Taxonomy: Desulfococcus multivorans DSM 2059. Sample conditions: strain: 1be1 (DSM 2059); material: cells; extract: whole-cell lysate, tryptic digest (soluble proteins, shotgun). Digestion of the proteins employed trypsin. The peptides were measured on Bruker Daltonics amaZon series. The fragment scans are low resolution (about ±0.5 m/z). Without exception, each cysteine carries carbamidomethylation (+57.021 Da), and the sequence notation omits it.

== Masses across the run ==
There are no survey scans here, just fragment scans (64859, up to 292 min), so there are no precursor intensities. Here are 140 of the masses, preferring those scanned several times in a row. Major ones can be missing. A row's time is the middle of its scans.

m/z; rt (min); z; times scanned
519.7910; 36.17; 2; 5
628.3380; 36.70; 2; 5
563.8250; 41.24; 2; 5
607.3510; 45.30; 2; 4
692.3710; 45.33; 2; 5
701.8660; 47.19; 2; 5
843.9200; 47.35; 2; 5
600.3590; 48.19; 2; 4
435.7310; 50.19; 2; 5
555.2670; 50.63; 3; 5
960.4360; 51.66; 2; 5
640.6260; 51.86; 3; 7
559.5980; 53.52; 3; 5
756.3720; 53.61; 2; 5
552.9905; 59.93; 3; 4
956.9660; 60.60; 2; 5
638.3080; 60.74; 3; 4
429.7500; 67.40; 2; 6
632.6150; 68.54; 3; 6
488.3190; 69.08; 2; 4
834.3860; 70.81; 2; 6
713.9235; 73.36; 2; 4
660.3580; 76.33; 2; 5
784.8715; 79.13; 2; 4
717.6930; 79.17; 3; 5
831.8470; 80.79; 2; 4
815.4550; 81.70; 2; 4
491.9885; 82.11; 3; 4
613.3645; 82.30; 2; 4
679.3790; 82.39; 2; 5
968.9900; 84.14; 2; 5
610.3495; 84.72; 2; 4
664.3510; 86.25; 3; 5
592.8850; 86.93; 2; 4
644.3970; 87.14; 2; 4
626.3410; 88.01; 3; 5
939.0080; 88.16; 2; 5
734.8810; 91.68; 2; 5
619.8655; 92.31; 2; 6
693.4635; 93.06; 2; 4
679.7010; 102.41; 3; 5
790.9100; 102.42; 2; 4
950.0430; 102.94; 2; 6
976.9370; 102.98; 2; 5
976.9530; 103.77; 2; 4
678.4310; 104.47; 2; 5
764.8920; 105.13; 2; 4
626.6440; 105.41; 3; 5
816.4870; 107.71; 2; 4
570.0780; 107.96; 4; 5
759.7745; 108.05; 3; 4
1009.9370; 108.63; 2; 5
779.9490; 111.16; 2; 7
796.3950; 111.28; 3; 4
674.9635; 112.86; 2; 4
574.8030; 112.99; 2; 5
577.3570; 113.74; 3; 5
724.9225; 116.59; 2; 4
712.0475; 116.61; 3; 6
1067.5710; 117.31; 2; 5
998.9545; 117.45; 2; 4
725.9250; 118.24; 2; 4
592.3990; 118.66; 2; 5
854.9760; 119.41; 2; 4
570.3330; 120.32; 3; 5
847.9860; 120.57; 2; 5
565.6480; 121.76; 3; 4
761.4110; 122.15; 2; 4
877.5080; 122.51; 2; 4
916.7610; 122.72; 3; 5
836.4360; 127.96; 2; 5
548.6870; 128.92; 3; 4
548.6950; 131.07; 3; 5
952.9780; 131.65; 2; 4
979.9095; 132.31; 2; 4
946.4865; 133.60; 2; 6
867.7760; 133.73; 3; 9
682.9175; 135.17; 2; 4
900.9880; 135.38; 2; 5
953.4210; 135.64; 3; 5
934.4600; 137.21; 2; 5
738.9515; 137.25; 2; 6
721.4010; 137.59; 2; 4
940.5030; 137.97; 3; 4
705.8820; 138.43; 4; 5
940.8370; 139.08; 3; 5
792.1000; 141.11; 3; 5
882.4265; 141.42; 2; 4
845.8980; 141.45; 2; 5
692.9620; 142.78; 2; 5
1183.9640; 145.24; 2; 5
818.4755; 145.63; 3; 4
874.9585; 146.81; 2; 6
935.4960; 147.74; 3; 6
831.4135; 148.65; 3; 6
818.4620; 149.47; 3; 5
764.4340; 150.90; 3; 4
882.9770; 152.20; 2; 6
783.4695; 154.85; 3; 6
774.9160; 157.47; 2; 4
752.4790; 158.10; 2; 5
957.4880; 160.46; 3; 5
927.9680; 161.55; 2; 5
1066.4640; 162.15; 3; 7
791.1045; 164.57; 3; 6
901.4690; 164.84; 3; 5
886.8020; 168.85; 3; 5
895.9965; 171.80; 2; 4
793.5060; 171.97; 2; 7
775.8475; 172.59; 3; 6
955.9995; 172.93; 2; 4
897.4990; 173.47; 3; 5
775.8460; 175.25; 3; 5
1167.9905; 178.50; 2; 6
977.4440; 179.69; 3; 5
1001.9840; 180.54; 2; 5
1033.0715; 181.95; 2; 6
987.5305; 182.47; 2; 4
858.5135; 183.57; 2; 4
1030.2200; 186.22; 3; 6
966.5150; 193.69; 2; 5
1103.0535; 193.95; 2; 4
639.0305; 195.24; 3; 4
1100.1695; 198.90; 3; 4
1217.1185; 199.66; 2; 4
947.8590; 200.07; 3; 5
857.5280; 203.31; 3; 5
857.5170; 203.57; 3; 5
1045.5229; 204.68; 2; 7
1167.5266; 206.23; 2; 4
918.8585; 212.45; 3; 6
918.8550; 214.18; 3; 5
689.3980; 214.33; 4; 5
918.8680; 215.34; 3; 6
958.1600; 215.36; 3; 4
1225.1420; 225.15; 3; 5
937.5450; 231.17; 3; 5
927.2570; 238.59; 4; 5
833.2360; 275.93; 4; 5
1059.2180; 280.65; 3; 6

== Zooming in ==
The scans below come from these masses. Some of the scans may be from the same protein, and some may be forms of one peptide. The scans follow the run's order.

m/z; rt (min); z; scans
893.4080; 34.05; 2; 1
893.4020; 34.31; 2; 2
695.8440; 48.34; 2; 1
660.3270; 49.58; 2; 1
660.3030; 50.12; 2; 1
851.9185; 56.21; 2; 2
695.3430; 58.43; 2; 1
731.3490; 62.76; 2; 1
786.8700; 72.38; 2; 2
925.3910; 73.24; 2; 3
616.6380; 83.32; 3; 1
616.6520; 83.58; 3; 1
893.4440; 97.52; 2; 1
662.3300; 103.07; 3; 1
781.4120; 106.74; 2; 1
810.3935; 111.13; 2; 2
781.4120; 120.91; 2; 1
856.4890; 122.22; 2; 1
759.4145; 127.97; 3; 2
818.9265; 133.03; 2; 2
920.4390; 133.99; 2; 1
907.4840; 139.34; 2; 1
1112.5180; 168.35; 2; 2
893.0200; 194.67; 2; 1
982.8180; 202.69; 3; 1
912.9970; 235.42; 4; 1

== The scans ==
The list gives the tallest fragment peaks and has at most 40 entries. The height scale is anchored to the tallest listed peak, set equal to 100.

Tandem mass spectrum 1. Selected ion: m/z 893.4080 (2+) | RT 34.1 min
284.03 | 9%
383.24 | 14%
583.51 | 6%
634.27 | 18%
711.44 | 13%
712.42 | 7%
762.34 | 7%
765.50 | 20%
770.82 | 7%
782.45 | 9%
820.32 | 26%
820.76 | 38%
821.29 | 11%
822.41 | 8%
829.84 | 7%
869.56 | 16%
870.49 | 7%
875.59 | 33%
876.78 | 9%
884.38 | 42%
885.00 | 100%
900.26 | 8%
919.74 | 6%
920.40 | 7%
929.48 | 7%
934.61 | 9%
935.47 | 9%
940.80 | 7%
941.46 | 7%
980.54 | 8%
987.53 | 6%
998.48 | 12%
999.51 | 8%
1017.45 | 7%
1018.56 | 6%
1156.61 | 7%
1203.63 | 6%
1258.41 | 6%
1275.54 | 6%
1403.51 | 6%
Ions assigned: [(284.03, "y2+"), (383.24, "y3+"), (583.51, "y5+"), (711.44, "y7+"), (782.45, "y8+"), (869.56, "y9+"), (998.48, "y10+"), (1156.61, "y12+"), (770.82, "y15++"), (1203.63, "b12+"), (1403.51, "b14+"), (820.76, "b16++"), (765.50, "y8-NH3+"), (980.54, "y10-H2O+"), (900.26, "b8-NH3+"), (987.53, "b9-NH3+"), (884.38, "parent-H2O++"), (712.42, "y7+ 13C"), (870.49, "y9+ 13C"), (999.51, "y10+ 13C")]
Sequence: MNQQQSAESAGAAEVHK (0.99)
Protein: Nitrogen-fixing NifU domain protein (dsmv_0021, S7U1P7)

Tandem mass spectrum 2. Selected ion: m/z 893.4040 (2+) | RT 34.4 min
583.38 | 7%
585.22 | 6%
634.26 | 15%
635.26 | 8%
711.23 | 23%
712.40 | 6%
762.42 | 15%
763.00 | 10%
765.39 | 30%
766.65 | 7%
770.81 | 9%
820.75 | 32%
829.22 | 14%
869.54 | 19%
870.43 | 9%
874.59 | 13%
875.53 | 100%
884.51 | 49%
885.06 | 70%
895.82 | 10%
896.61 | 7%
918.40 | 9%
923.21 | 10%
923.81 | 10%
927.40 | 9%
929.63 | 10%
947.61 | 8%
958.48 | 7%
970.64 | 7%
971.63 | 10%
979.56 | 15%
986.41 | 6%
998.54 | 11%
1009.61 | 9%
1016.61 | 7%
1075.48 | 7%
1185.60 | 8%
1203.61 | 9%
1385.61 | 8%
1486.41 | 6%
Same precursor as scan 1 and at about the same time. Recurring here: that scan's b12+, b16++, y5+, y7+, y9+, y10+ and y15++.
Ions assigned: [(583.38, "y5+"), (711.23, "y7+"), (869.54, "y9+"), (998.54, "y10+"), (770.81, "y15++"), (1075.48, "b10+"), (1203.61, "b12+"), (820.75, "b16++"), (765.39, "y8-NH3+"), (986.41, "b9-H2O+"), (1185.60, "b12-H2O+"), (1385.61, "b14-H2O+"), (884.51, "parent-H2O++"), (712.40, "y7+ 13C"), (870.43, "y9+ 13C")]
Sequence: MNQQQSAESAGAAEVHK (0.90)
Protein: Nitrogen-fixing NifU domain protein (dsmv_0021, S7U1P7)

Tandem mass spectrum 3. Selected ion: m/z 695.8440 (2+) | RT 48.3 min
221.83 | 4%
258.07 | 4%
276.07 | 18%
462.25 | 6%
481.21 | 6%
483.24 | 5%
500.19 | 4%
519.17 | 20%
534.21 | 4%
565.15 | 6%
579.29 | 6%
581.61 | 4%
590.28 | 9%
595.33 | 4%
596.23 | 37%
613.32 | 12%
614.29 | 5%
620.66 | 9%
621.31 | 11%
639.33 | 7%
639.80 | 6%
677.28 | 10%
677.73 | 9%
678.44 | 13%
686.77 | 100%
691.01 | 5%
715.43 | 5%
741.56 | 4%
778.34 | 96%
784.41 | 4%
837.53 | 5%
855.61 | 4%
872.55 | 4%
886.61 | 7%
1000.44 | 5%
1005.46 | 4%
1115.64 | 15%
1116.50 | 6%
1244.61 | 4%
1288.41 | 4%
Ions assigned: [(276.07, "y2+"), (462.25, "y4+"), (519.17, "y5+"), (590.28, "y6+"), (677.28, "y7+"), (778.34, "y8+"), (1005.46, "y10+"), (639.33, "y13++"), (500.19, "b5+"), (613.32, "b6+"), (872.55, "b9+"), (1000.44, "b11+"), (1115.64, "b12+"), (1244.61, "b13+"), (258.07, "y2-H2O+"), (483.24, "b5-NH3+"), (595.33, "b6-H2O+"), (784.41, "b8-NH3+"), (596.23, "y12++ or b6-NH3+"), (686.77, "parent-H2O++"), (614.29, "b6+ 13C"), (1116.50, "b12+ 13C")]
Sequence: LSANNITSAGADEK (0.99)
Protein: Uncharacterized protein (dsmv_1644, S7VDH2)

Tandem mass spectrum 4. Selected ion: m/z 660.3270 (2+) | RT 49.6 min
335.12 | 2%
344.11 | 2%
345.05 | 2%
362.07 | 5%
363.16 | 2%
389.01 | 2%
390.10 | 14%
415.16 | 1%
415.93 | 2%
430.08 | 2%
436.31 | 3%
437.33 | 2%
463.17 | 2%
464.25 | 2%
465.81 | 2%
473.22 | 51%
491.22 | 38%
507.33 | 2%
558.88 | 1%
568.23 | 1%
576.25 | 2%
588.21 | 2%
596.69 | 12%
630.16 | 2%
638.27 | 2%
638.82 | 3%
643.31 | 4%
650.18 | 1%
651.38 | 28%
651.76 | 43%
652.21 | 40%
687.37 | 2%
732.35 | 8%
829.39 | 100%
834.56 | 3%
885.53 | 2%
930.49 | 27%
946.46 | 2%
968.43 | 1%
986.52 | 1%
Ions assigned: [(335.12, "y2+"), (436.31, "y3+"), (732.35, "y6+"), (829.39, "y7+"), (930.49, "y8+"), (596.69, "y11++"), (390.10, "b5+"), (491.22, "b6+"), (588.21, "b7+"), (473.22, "b6-H2O+"), (362.07, "a5+"), (651.76, "parent-H2O++"), (652.21, "parent-NH3++")]
Sequence: GAGGFTPPQATCR (0.99)
Protein: Regulatory protein, FmdB family (dsmv_0103, S7VBH6)

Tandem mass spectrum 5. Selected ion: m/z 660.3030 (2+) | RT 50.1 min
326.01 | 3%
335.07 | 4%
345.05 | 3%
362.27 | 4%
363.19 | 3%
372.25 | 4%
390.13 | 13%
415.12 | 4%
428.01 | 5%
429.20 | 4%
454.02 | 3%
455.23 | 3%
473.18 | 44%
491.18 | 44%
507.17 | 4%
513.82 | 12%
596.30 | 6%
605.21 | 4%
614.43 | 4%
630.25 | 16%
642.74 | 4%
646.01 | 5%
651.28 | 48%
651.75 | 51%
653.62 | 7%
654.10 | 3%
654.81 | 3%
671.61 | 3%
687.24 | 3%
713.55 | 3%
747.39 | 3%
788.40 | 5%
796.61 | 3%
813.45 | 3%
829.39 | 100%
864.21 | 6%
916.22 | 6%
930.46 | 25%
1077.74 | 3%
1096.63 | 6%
The same precursor as scan 4. Shared peaks include scan 4's b5+, b6+, y2+, y7+, y8+ and y11++.
Ions assigned: [(335.07, "y2+"), (507.17, "y4+"), (829.39, "y7+"), (415.12, "y7++"), (930.46, "y8+"), (596.30, "y11++"), (390.13, "b5+"), (491.18, "b6+"), (813.45, "b9+"), (372.25, "b5-H2O+"), (473.18, "b6-H2O+"), (362.27, "a5+"), (651.75, "parent-H2O++")]
Sequence: GAGGFTPPQATCR (0.99)
Protein: Regulatory protein, FmdB family (dsmv_0103, S7VBH6)

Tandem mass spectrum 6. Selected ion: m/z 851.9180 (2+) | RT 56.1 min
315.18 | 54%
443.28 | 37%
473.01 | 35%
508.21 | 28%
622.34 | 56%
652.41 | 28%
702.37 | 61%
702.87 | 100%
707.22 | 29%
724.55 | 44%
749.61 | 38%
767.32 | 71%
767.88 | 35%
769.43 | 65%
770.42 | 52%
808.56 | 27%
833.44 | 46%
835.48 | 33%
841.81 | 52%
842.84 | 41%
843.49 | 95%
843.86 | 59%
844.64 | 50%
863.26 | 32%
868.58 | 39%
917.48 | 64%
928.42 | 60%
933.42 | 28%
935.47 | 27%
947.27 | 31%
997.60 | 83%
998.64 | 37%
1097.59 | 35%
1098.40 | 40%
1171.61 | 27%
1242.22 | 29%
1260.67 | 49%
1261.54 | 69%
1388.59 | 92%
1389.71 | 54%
Ions assigned: [(315.18, "y3+"), (443.28, "y4+"), (769.43, "y6+"), (868.58, "y7+"), (997.60, "y8+"), (702.37, "y11++"), (835.48, "b7+"), (1097.59, "b9+"), (1260.67, "b10+"), (1388.59, "b11+"), (998.64, "y8+ 13C"), (1389.71, "b11+ 13C")]
Sequence: AVEEYNEVYYKPAK (0.99)
Protein: Cytochrome c-552/4 domain-containing protein (dsmv_0105, S7TYL6)

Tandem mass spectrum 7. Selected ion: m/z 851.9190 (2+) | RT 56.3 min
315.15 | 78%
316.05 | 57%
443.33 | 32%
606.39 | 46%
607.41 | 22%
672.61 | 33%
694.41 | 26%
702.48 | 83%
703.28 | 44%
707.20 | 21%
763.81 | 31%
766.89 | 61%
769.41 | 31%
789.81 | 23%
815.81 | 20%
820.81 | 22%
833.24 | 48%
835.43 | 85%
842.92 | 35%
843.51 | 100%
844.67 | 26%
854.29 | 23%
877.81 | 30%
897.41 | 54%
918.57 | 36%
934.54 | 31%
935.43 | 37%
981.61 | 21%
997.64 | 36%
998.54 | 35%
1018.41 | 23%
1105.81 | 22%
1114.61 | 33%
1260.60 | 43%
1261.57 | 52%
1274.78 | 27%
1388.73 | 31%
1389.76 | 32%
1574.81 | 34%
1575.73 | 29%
The same precursor as scan 6 and at about the same time. Recurring here: that scan's b7+, b10+, b11+, y3+, y4+, y6+, y8+ and y11++.
Ions assigned: [(315.15, "y3+"), (443.33, "y4+"), (606.39, "y5+"), (769.41, "y6+"), (997.64, "y8+"), (1274.78, "y10+"), (702.48, "y11++"), (766.89, "y12++"), (835.43, "b7+"), (934.54, "b8+"), (1260.60, "b10+"), (1388.73, "b11+"), (842.92, "parent-H2O++"), (607.41, "y5+ 13C"), (1389.76, "b11+ 13C")]
Sequence: AVEEYNEVYYKPAK (0.99)
Protein: Cytochrome c-552/4 domain-containing protein (dsmv_0105, S7TYL6)

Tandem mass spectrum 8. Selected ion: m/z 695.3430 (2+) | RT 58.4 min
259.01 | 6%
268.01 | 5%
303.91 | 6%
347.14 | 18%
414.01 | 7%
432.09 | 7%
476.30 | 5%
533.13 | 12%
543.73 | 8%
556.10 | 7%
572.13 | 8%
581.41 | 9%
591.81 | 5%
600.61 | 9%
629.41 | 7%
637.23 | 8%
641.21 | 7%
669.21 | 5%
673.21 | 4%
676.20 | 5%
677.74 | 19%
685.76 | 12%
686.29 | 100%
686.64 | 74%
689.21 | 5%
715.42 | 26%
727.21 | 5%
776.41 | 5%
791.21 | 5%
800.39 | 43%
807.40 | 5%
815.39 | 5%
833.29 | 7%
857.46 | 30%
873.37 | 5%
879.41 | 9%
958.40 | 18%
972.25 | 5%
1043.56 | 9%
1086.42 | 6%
Ions assigned: [(347.14, "y3+"), (476.30, "y4+"), (800.39, "y7+"), (857.46, "y8+"), (958.40, "y9+"), (543.73, "y10++"), (303.91, "b3+"), (432.09, "b4+"), (533.13, "b5+"), (1043.56, "b10+"), (259.01, "y2-NH3+"), (414.01, "b4-H2O+"), (572.13, "b6-H2O+"), (669.21, "b7-H2O+"), (686.29, "parent-H2O++")]
Sequence: DGMQTGPNLEATR (0.99)
Protein: 1-(5-phosphoribosyl)-5-[(5-phosphoribosylamino)methylideneamino] imidazole-4-carboxamide isomerase (hisA, S7VE20)

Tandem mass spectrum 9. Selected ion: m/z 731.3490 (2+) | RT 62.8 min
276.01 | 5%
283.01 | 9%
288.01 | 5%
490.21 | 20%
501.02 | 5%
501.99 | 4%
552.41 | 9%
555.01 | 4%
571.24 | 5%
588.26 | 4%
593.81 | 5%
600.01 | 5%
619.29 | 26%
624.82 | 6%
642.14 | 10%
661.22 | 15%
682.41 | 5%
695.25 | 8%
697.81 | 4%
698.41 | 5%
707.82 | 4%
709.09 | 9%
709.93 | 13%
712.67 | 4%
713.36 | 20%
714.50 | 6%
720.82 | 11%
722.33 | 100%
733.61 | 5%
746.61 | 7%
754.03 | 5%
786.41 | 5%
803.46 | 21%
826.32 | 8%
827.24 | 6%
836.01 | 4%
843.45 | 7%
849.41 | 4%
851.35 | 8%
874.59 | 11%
Ions assigned: [(490.21, "y4+"), (619.29, "y5+"), (803.46, "y7+"), (874.59, "y8+"), (588.26, "b5+"), (843.45, "b8+"), (786.41, "y7-NH3+"), (571.24, "b5-NH3+"), (642.14, "b6-NH3+"), (713.36, "b7-NH3+"), (826.32, "b8-NH3+"), (722.33, "parent-H2O++")]
Sequence: QSEQDAALEDSLR (0.90)
Protein: Iron-sulfur cluster carrier protein (dsmv_3771, S7U6W1)

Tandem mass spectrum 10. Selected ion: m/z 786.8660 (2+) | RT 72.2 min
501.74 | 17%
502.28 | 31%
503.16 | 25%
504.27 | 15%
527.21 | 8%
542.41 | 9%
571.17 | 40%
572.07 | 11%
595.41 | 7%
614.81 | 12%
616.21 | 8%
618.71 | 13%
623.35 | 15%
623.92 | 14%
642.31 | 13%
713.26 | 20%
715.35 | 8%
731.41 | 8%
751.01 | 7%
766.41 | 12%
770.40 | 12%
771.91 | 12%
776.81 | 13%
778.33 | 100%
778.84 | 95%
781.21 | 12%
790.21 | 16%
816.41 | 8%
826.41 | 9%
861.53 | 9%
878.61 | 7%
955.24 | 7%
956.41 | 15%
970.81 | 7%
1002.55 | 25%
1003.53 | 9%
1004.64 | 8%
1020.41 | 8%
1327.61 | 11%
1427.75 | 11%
Ions assigned: [(1002.55, "y9+"), (502.28, "y9++"), (623.35, "y11++"), (731.41, "y13++"), (571.17, "b5+"), (642.31, "b6+"), (713.26, "b7+"), (826.41, "b8+"), (955.24, "b9+"), (778.33, "parent-H2O++"), (778.84, "parent-NH3++"), (572.07, "b5+ 13C"), (1003.53, "y9+ 13C")]
Sequence: [Gln->pyro-Glu]-QSEQDAALEDSLRK (0.90)
Protein: Iron-sulfur cluster carrier protein (dsmv_3771, S7U6W1)

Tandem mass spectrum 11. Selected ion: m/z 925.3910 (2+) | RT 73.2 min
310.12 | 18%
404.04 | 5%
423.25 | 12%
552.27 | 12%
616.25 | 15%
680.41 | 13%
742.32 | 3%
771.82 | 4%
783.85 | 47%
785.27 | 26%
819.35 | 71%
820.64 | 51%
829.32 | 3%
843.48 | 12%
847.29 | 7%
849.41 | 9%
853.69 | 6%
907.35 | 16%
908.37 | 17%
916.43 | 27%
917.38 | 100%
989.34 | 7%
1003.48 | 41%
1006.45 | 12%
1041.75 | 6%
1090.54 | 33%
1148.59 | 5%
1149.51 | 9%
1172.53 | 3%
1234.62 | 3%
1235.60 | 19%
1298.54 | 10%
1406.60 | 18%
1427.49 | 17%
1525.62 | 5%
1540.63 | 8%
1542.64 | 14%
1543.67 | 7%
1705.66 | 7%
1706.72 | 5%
Ions assigned: [(310.12, "y2+"), (423.25, "y3+"), (552.27, "y4+"), (680.41, "y5+"), (843.48, "y6+"), (1003.48, "y7+"), (1090.54, "y8+"), (1234.62, "y10+"), (1406.60, "y12+"), (783.85, "y13++"), (819.35, "y14++"), (616.25, "b6+"), (847.29, "b9+"), (1298.54, "b12+"), (1427.49, "b13+"), (1540.63, "b14+"), (742.32, "b8-H2O+"), (829.32, "b9-H2O+"), (989.34, "b10-H2O+"), (916.43, "parent-H2O++"), (917.38, "parent-NH3++")]
Sequence: IVACGDSGSCYQEIYK (0.99)
Protein: Iron-sulfur cluster carrier protein (dsmv_3771, S7U6W1)

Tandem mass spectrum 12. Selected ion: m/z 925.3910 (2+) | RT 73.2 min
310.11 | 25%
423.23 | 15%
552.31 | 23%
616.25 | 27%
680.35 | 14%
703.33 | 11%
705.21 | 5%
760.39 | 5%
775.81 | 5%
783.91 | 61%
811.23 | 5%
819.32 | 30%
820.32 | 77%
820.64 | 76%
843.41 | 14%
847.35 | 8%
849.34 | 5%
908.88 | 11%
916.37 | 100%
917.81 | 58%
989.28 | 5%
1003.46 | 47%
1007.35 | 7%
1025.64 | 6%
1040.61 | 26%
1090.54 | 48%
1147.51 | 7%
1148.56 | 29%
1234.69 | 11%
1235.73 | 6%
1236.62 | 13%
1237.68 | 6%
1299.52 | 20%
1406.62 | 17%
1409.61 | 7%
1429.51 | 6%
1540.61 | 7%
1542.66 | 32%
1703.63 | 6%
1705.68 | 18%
Same precursor as scan 11 and at about the same time. Recurring here: that scan's y5+, y6+, y7+, y8+, y10+, y12+, y13++ and y14++.
Ions assigned: [(310.11, "y2+"), (423.23, "y3+"), (552.31, "y4+"), (680.35, "y5+"), (843.41, "y6+"), (1003.46, "y7+"), (1090.54, "y8+"), (1147.51, "y9+"), (1234.69, "y10+"), (1406.62, "y12+"), (783.91, "y13++"), (819.32, "y14++"), (616.25, "b6+"), (703.33, "b7+"), (760.39, "b8+"), (847.35, "b9+"), (1007.35, "b10+"), (1540.61, "b14+"), (1703.63, "b15+"), (989.28, "b10-H2O+"), (1409.61, "b13-H2O+"), (916.37, "parent-H2O++"), (1235.73, "y10+ 13C")]
Sequence: IVACGDSGSCYQEIYK (0.99)
Protein: Iron-sulfur cluster carrier protein (dsmv_3771, S7U6W1)

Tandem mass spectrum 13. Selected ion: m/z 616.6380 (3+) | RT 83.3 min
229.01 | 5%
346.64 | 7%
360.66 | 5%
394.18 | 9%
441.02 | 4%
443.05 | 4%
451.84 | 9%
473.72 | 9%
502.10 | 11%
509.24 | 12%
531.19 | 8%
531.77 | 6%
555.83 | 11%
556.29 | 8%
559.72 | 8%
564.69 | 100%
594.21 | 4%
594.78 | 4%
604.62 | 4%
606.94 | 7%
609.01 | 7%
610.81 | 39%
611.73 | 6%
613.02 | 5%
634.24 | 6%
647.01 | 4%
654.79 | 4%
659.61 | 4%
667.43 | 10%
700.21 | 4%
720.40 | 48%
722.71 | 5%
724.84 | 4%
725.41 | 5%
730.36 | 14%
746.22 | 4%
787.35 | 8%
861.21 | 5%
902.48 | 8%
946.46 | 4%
Ions assigned: [(730.36, "y6+"), (787.35, "y7+"), (394.18, "y7++"), (902.48, "y8+"), (451.84, "y8++"), (564.69, "y10++"), (720.40, "b7+"), (360.66, "b7++"), (946.46, "b9+"), (473.72, "b9++"), (531.19, "b10++"), (559.72, "b11++"), (555.83, "y10-H2O++"), (610.81, "parent-H2O+++")]
Sequence: AGLVHEIPEDGPDLEEK (0.90)
Protein: RsbT co-antagonist protein RsbRD, N-terminal domain containing protein (dsmv_2243, S7V9C6)

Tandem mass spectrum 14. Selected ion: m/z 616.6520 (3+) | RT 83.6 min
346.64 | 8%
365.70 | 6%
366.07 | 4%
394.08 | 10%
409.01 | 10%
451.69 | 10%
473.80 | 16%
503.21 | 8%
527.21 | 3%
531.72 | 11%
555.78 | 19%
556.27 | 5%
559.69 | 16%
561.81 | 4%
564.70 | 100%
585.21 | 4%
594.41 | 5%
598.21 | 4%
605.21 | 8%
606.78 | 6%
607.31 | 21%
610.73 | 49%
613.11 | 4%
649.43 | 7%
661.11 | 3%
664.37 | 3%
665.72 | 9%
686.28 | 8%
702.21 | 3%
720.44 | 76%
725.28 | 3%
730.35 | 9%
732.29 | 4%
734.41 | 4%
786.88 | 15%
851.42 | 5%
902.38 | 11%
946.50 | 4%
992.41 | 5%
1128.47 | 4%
The same precursor as scan 13 and at about the same time. Shared peaks include scan 13's b9+, b9++, b11++, y6+, y7++, y8+, y8++ and y10++.
Ions assigned: [(730.35, "y6+"), (365.70, "y6++"), (394.08, "y7++"), (902.38, "y8+"), (451.69, "y8++"), (1128.47, "y10+"), (564.70, "y10++"), (686.28, "y12++"), (503.21, "y13+++"), (607.31, "b6+"), (720.44, "b7+"), (409.01, "b8++"), (946.50, "b9+"), (473.80, "b9++"), (531.72, "b10++"), (559.69, "b11++"), (665.72, "b13++"), (786.88, "b15++"), (555.78, "y10-H2O++"), (610.73, "parent-H2O+++")]
Sequence: AGLVHEIPEDGPDLEEK (0.99)
Protein: RsbT co-antagonist protein RsbRD, N-terminal domain containing protein (dsmv_2243, S7V9C6)

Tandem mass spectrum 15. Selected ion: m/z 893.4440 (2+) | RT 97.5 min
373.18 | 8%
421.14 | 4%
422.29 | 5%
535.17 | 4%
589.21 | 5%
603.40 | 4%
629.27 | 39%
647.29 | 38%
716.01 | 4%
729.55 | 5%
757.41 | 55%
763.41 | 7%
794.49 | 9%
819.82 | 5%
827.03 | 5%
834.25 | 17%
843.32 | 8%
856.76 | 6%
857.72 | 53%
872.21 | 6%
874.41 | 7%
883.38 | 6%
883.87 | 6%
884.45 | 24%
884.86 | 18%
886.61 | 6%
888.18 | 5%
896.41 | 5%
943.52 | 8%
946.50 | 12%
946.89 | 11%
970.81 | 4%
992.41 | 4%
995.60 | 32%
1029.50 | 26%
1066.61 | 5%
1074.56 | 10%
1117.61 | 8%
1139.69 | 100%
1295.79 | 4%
Ions assigned: [(373.18, "y3+"), (589.21, "y5+"), (757.41, "y7+"), (943.52, "y9+"), (1139.69, "y11+"), (1295.79, "y13+"), (794.49, "y15++"), (647.29, "b6+"), (1029.50, "b10+"), (629.27, "b6-H2O+"), (843.32, "b8+ or y16++"), (884.45, "parent-H2O++")]
Sequence: TPYEGVPVSVPATDTPR (0.99)
Protein: Putative GAF sensor protein (dsmv_0065, S7V8I2)

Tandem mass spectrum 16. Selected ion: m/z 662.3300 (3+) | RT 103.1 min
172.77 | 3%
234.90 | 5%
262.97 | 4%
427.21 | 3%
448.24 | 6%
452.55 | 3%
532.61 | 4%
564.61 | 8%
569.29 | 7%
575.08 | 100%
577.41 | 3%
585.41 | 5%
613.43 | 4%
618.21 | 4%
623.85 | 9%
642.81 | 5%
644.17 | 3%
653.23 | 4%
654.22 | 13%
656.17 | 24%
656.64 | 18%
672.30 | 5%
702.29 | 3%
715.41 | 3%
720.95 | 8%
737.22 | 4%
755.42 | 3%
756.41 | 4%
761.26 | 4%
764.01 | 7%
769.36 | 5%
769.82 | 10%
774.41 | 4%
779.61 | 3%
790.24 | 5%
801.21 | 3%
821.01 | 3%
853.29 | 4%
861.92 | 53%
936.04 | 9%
Ions assigned: [(448.24, "y4+"), (618.21, "y6+"), (715.41, "y7+"), (585.41, "y11++"), (642.81, "y12++"), (720.95, "y14++"), (756.41, "y15++"), (861.92, "y17++"), (575.08, "y17+++"), (262.97, "b2+"), (644.17, "b6+"), (769.82, "b15++"), (623.85, "b18+++ or y18+++"), (656.17, "parent-H2O+++")]
Sequence: DFPNAVGDTQKPPAVFGKP (0.99)
Protein: Cytochrome c-552/4 domain-containing protein (dsmv_0105, S7TYL6)

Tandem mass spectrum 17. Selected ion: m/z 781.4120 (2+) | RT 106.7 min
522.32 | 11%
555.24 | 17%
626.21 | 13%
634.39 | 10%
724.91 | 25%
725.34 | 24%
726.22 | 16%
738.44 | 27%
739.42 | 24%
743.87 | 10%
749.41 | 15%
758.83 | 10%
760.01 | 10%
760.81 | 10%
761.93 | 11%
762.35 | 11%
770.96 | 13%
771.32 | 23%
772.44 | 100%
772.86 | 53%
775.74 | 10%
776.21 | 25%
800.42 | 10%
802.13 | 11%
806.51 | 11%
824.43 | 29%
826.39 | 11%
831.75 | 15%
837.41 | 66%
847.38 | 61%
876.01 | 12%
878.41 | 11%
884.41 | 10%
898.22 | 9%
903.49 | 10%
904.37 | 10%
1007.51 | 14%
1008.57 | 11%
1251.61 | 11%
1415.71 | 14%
Ions assigned: [(522.32, "y4+"), (738.44, "y6+"), (837.41, "y7+"), (1007.51, "y9+"), (724.91, "y14++"), (555.24, "b6+"), (626.21, "b7+"), (725.34, "b8+"), (824.43, "b9+"), (1415.71, "b14+"), (772.44, "parent-H2O++"), (1008.57, "y9+ 13C")]
Sequence: IPTGADAVVSEEFVK (0.99)
Protein: Molybdopterin molybdenumtransferase (dsmv_1830, S7TXN2)

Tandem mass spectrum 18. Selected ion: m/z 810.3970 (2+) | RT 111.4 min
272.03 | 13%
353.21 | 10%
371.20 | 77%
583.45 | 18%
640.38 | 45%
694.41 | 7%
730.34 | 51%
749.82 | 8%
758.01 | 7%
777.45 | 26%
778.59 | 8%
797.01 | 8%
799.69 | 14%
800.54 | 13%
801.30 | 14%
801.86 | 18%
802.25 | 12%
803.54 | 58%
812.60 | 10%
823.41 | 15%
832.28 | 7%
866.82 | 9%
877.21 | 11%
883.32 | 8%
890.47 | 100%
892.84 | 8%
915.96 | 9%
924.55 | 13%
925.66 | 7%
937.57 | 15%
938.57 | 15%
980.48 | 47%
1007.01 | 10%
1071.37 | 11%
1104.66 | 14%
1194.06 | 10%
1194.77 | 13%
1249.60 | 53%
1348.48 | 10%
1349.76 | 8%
Ions assigned: [(272.03, "y2+"), (371.20, "y3+"), (583.45, "y5+"), (640.38, "y6+"), (777.45, "y7+"), (890.47, "y8+"), (1104.66, "y10+"), (730.34, "b7+"), (980.48, "b9+"), (1249.60, "b12+"), (353.21, "y3-H2O+"), (801.30, "parent-H2O++"), (778.59, "y7+ 13C")]
Sequence: VGIMDVDIHGPDVPR (0.99)
Protein: Iron-sulfur cluster carrier protein (dsmv_3771, S7U6W1)

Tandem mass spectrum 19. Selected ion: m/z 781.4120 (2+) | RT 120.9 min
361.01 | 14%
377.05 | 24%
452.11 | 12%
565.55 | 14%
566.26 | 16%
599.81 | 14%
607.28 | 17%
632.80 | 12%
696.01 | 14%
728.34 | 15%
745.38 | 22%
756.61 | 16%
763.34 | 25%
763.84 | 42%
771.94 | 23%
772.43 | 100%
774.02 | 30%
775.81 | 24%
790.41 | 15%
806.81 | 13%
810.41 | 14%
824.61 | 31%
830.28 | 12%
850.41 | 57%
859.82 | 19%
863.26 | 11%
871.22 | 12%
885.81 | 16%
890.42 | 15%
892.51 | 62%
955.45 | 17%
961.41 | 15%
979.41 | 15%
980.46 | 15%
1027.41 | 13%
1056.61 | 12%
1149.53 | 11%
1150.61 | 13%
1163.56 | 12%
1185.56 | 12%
Ions assigned: [(377.05, "y3+"), (607.28, "y5+"), (850.41, "y7+"), (979.41, "y8+"), (1163.56, "y10+"), (955.45, "b9+"), (1056.61, "b10+"), (1185.56, "b11+"), (961.41, "y8-H2O+"), (772.43, "parent-H2O++")]
Sequence: EGLVAIEGWTETTR (0.90)
Protein: 1-(5-phosphoribosyl)-5-[(5-phosphoribosylamino)methylideneamino] imidazole-4-carboxamide isomerase (hisA, S7VE20)

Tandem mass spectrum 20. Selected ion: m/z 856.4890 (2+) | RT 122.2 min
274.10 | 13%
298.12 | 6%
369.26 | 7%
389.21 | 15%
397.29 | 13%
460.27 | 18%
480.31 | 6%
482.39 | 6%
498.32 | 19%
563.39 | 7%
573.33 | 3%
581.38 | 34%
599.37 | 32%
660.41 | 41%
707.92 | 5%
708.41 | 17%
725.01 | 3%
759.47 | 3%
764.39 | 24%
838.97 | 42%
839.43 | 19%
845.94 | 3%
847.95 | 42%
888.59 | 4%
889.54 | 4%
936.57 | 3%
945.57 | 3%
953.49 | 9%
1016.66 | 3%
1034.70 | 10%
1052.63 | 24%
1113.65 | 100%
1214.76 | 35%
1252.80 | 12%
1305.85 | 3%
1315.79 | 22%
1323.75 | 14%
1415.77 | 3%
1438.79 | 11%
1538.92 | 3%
Ions assigned: [(274.10, "y2+"), (389.21, "y3+"), (460.27, "y4+"), (573.33, "y5+"), (660.41, "y6+"), (759.47, "y7+"), (888.59, "y8+"), (1016.66, "y9+"), (1113.65, "y10+"), (1214.76, "y11+"), (1315.79, "y12+"), (707.92, "y13++"), (764.39, "y14++"), (298.12, "b3+"), (397.29, "b4+"), (498.32, "b5+"), (599.37, "b6+"), (953.49, "b9+"), (1052.63, "b10+"), (1252.80, "b12+"), (1323.75, "b13+"), (1438.79, "b14+"), (480.31, "b5-H2O+"), (581.38, "b6-H2O+"), (936.57, "b9-NH3+"), (1034.70, "b10-H2O+"), (1305.85, "b13-H2O+"), (369.26, "a4+"), (847.95, "parent-H2O++")]
Sequence: AIIVTTPQEVSLADVR (0.99)
Protein: Iron-sulfur cluster carrier protein (dsmv_3771, S7U6W1)

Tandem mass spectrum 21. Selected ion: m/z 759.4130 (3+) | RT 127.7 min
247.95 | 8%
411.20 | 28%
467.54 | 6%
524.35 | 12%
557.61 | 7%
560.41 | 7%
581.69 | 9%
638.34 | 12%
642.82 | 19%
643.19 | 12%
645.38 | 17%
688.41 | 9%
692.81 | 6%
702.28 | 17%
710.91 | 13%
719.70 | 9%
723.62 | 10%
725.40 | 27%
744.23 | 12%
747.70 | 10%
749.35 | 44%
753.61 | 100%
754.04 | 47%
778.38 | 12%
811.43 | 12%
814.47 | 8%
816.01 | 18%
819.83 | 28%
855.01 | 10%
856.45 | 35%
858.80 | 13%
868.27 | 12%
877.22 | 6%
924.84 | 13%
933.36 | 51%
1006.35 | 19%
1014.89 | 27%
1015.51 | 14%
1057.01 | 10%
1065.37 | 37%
Ions assigned: [(868.27, "y6+"), (1015.51, "y7+"), (581.69, "y8++"), (858.80, "y13++"), (1057.01, "y16++"), (557.61, "b9++"), (753.61, "parent-H2O+++")]
Sequence: YFHLLIQAKFFKEHLWR (0.65); something unlisted (0.35)
Protein: Restriction modification system DNA specificity domain-containing protein (dsmv_3515, S7UHF0), if the peptide is right

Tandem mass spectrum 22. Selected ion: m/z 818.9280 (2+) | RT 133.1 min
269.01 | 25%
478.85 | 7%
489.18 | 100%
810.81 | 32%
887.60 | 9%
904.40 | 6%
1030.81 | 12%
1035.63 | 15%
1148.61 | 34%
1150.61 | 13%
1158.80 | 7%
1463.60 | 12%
Ions assigned: [(489.18, "y4+"), (1030.81, "y9+"), (1158.80, "y10+"), (1035.63, "b9+"), (1148.61, "b10+"), (904.40, "b8-H2O+"), (810.81, "parent-NH3++")]
Sequence: GCFNQLSDILSVQR (0.90)
Protein: Iron-containing alcohol dehydrogenase (dsmv_1648, S7TZL3)

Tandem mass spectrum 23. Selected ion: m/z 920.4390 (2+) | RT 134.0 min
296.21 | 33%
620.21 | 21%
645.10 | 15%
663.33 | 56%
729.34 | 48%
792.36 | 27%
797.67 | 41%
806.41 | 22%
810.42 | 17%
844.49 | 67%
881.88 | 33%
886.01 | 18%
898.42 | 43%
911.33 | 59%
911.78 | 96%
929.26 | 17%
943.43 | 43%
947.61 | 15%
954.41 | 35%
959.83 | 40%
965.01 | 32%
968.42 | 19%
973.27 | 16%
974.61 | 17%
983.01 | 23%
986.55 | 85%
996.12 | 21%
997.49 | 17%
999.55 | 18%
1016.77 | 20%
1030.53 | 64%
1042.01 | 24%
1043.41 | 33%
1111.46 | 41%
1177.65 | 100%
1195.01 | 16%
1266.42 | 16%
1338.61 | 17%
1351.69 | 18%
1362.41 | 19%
Ions assigned: [(729.34, "y7+"), (844.49, "y8+"), (1030.53, "y10+"), (1177.65, "y11+"), (797.67, "y15++"), (663.33, "b6+"), (810.42, "b7+"), (1111.46, "b10+"), (792.36, "b7-H2O+"), (968.42, "a9+"), (911.78, "parent-H2O++")]
Sequence: MDSETVFGEDPAAMALR (0.90)
Protein: 1-(5-phosphoribosyl)-5-[(5-phosphoribosylamino)methylideneamino] imidazole-4-carboxamide isomerase (hisA, S7VE20)

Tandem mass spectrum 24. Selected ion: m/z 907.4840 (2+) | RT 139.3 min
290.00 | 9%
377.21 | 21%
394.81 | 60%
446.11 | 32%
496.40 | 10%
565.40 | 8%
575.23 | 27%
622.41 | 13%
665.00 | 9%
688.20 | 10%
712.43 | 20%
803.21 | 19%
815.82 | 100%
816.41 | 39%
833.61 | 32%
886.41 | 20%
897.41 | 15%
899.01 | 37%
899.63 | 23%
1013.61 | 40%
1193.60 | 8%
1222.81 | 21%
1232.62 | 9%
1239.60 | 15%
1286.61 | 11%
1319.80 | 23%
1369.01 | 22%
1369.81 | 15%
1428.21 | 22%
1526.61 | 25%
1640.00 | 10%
Ions assigned: [(290.00, "y2+"), (446.11, "y4+"), (575.23, "y5+"), (688.20, "y6+"), (815.82, "y15++"), (496.40, "b5+"), (712.43, "b7+"), (1013.61, "b10+"), (1239.60, "b12+"), (1640.00, "b16+"), (377.21, "b4-H2O+"), (565.40, "b6-H2O+")]
Sequence: IAPLTSESVDLIEGVDR (0.99)
Protein: Molybdopterin molybdenumtransferase (dsmv_1830, S7TXN2)

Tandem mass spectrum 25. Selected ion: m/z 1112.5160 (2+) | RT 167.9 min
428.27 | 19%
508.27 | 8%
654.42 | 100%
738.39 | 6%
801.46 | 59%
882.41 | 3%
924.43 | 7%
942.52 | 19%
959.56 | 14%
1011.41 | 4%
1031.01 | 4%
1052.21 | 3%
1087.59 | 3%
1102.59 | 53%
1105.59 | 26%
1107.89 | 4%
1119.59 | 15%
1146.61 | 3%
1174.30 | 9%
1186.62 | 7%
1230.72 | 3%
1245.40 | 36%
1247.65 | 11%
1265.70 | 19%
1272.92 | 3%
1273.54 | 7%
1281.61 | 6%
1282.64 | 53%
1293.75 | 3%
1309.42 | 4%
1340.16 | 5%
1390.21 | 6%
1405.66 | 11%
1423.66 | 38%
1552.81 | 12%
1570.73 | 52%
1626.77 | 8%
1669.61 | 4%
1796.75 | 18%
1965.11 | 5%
Ions assigned: no assignments
Sequence: unidentified

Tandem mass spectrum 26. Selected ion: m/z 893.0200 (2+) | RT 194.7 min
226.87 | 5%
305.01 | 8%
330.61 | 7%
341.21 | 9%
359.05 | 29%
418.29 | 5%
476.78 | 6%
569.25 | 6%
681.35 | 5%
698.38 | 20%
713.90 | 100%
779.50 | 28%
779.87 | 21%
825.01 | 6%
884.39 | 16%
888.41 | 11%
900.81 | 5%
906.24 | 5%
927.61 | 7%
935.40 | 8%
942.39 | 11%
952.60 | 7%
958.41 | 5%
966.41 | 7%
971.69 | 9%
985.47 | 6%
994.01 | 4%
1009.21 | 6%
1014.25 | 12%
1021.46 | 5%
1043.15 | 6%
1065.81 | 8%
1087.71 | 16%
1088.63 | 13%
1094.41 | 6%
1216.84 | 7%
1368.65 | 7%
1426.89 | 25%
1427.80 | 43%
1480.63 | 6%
Ions assigned: [(305.01, "y3+"), (418.29, "y4+"), (1087.71, "y11+"), (1216.84, "y12+"), (1426.89, "y14+"), (713.90, "y14++"), (779.50, "y15++"), (359.05, "b3+"), (569.25, "b5+"), (698.38, "b6+"), (942.39, "b8+"), (1480.63, "b14+"), (341.21, "b3-H2O+"), (681.35, "b6-NH3+"), (1088.63, "y11+ 13C")]
Sequence: NLMPLEPFGVIGVITGK (0.90)
Protein: 1-(5-phosphoribosyl)-5-[(5-phosphoribosylamino)methylideneamino] imidazole-4-carboxamide isomerase (hisA, S7VE20)

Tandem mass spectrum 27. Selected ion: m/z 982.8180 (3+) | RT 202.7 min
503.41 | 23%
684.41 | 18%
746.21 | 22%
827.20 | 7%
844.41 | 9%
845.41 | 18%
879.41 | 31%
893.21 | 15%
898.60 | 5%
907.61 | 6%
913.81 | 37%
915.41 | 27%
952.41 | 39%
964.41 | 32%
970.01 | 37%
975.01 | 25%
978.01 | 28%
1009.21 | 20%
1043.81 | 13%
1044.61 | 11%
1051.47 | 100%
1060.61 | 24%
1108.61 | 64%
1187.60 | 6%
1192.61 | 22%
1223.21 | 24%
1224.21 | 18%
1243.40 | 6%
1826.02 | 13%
Ions assigned: [(845.41, "y7+"), (1192.61, "y10+"), (952.41, "y17++"), (1108.61, "y20++"), (844.41, "b9+"), (915.41, "b10+"), (1243.40, "b13+"), (1826.02, "b19+"), (913.81, "b19++"), (970.01, "b20++"), (1051.47, "b21++"), (1223.21, "b24++"), (827.20, "y7-H2O+"), (898.60, "b10-NH3+"), (1043.81, "b11+ or y19-NH3++")]
Sequence: GPISAMSSIAQSLEDGPIAIYDVEDDPR (0.90)
Protein: Putative GAF sensor protein (dsmv_0065, S7V8I2)

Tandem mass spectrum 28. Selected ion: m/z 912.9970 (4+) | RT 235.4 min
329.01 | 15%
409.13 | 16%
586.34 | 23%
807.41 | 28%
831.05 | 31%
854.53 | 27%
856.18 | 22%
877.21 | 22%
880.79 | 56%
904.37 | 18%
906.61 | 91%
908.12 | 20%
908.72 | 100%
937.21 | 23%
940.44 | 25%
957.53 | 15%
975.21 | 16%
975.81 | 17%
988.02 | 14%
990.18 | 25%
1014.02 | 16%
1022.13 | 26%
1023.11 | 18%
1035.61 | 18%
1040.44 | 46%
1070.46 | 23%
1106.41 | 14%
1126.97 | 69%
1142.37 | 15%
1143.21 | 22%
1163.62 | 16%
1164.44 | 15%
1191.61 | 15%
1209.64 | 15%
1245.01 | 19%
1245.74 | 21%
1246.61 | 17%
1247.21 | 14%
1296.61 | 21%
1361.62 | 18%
Ions assigned: no assignments
Sequence: not identified

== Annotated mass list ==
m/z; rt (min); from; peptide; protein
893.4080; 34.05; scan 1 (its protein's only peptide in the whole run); MNQQQSAESAGAAEVHK; Nitrogen-fixing NifU domain protein (S7U1P7) (rests on one peptide)
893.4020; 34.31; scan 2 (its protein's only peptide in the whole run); MNQQQSAESAGAAEVHK; Nitrogen-fixing NifU domain protein (S7U1P7) (rests on one peptide)
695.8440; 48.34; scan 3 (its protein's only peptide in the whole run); LSANNITSAGADEK; Uncharacterized protein (S7VDH2) (rests on one peptide)
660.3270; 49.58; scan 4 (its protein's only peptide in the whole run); GAGGFTPPQATCR; Regulatory protein, FmdB family (S7VBH6) (rests on one peptide)
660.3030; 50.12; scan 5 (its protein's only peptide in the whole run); GAGGFTPPQATCR; Regulatory protein, FmdB family (S7VBH6) (rests on one peptide)
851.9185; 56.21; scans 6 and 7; AVEEYNEVYYKPAK; Cytochrome c-552/4 domain-containing protein (S7TYL6)
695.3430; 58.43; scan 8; DGMQTGPNLEATR; hisA
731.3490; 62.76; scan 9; QSEQDAALEDSLR; Iron-sulfur cluster carrier protein (S7U6W1)
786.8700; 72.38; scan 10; [Gln->pyro-Glu]-QSEQDAALEDSLRK; Iron-sulfur cluster carrier protein (S7U6W1)
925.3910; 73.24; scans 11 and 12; IVACGDSGSCYQEIYK; Iron-sulfur cluster carrier protein (S7U6W1)
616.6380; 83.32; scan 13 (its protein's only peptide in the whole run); AGLVHEIPEDGPDLEEK; RsbT co-antagonist protein RsbRD, N-terminal domain containing protein (S7V9C6) (rests on one peptide)
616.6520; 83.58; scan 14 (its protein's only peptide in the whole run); AGLVHEIPEDGPDLEEK; RsbT co-antagonist protein RsbRD, N-terminal domain containing protein (S7V9C6) (rests on one peptide)
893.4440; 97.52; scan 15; TPYEGVPVSVPATDTPR; Putative GAF sensor protein (S7V8I2)
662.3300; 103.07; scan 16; DFPNAVGDTQKPPAVFGKP; Cytochrome c-552/4 domain-containing protein (S7TYL6)
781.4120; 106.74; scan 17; IPTGADAVVSEEFVK; Molybdopterin molybdenumtransferase (S7TXN2)
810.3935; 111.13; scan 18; VGIMDVDIHGPDVPR; Iron-sulfur cluster carrier protein (S7U6W1)
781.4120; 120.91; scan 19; EGLVAIEGWTETTR; hisA
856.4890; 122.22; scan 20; AIIVTTPQEVSLADVR; Iron-sulfur cluster carrier protein (S7U6W1)
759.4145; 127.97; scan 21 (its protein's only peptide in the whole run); YFHLLIQAKFFKEHLWR (uncertain); Restriction modification system DNA specificity domain-containing protein (S7UHF0), if the peptide is right (rests on one peptide)
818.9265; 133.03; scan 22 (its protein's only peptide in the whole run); GCFNQLSDILSVQR; Iron-containing alcohol dehydrogenase (S7TZL3) (rests on one peptide)
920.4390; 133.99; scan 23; MDSETVFGEDPAAMALR; hisA
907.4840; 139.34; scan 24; IAPLTSESVDLIEGVDR; Molybdopterin molybdenumtransferase (S7TXN2)
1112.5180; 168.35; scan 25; unlabelled; -
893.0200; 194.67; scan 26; NLMPLEPFGVIGVITGK; hisA
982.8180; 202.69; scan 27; GPISAMSSIAQSLEDGPIAIYDVEDDPR; Putative GAF sensor protein (S7V8I2)
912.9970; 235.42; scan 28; unlabelled; -

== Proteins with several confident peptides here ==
- Scans 6, 7 and 16: 2 peptides of Cytochrome c-552/4 domain-containing protein (dsmv_0105, S7TYL6). These scans cover residues 349-362 and 445-463 of its 463 residues.
- Scans 8, 19, 23 and 26: 4 peptides of 1-(5-phosphoribosyl)-5-[(5-phosphoribosylamino)methylideneamino] imidazole-4-carboxamide isomerase (hisA, S7VE20). These scans cover residues 22-38, 132-145, 171-183 and 207-223 of its 240 residues.
- Scans 9, 10, 11, 12, 18 and 20: 5 peptides of Iron-sulfur cluster carrier protein (dsmv_3771, S7U6W1). These scans cover residues 18-31, 65-79, 171-186 and 247-262 of its 282 residues.
- Scans 15 and 27: 2 peptides of Putative GAF sensor protein (dsmv_0065, S7V8I2). These scans cover residues 72-99 and 189-205 of its 208 residues.
- Scans 17 and 24: 2 peptides of Molybdopterin molybdenumtransferase (dsmv_1830, S7TXN2). These scans cover residues 20-36 and 107-121 of its 405 residues.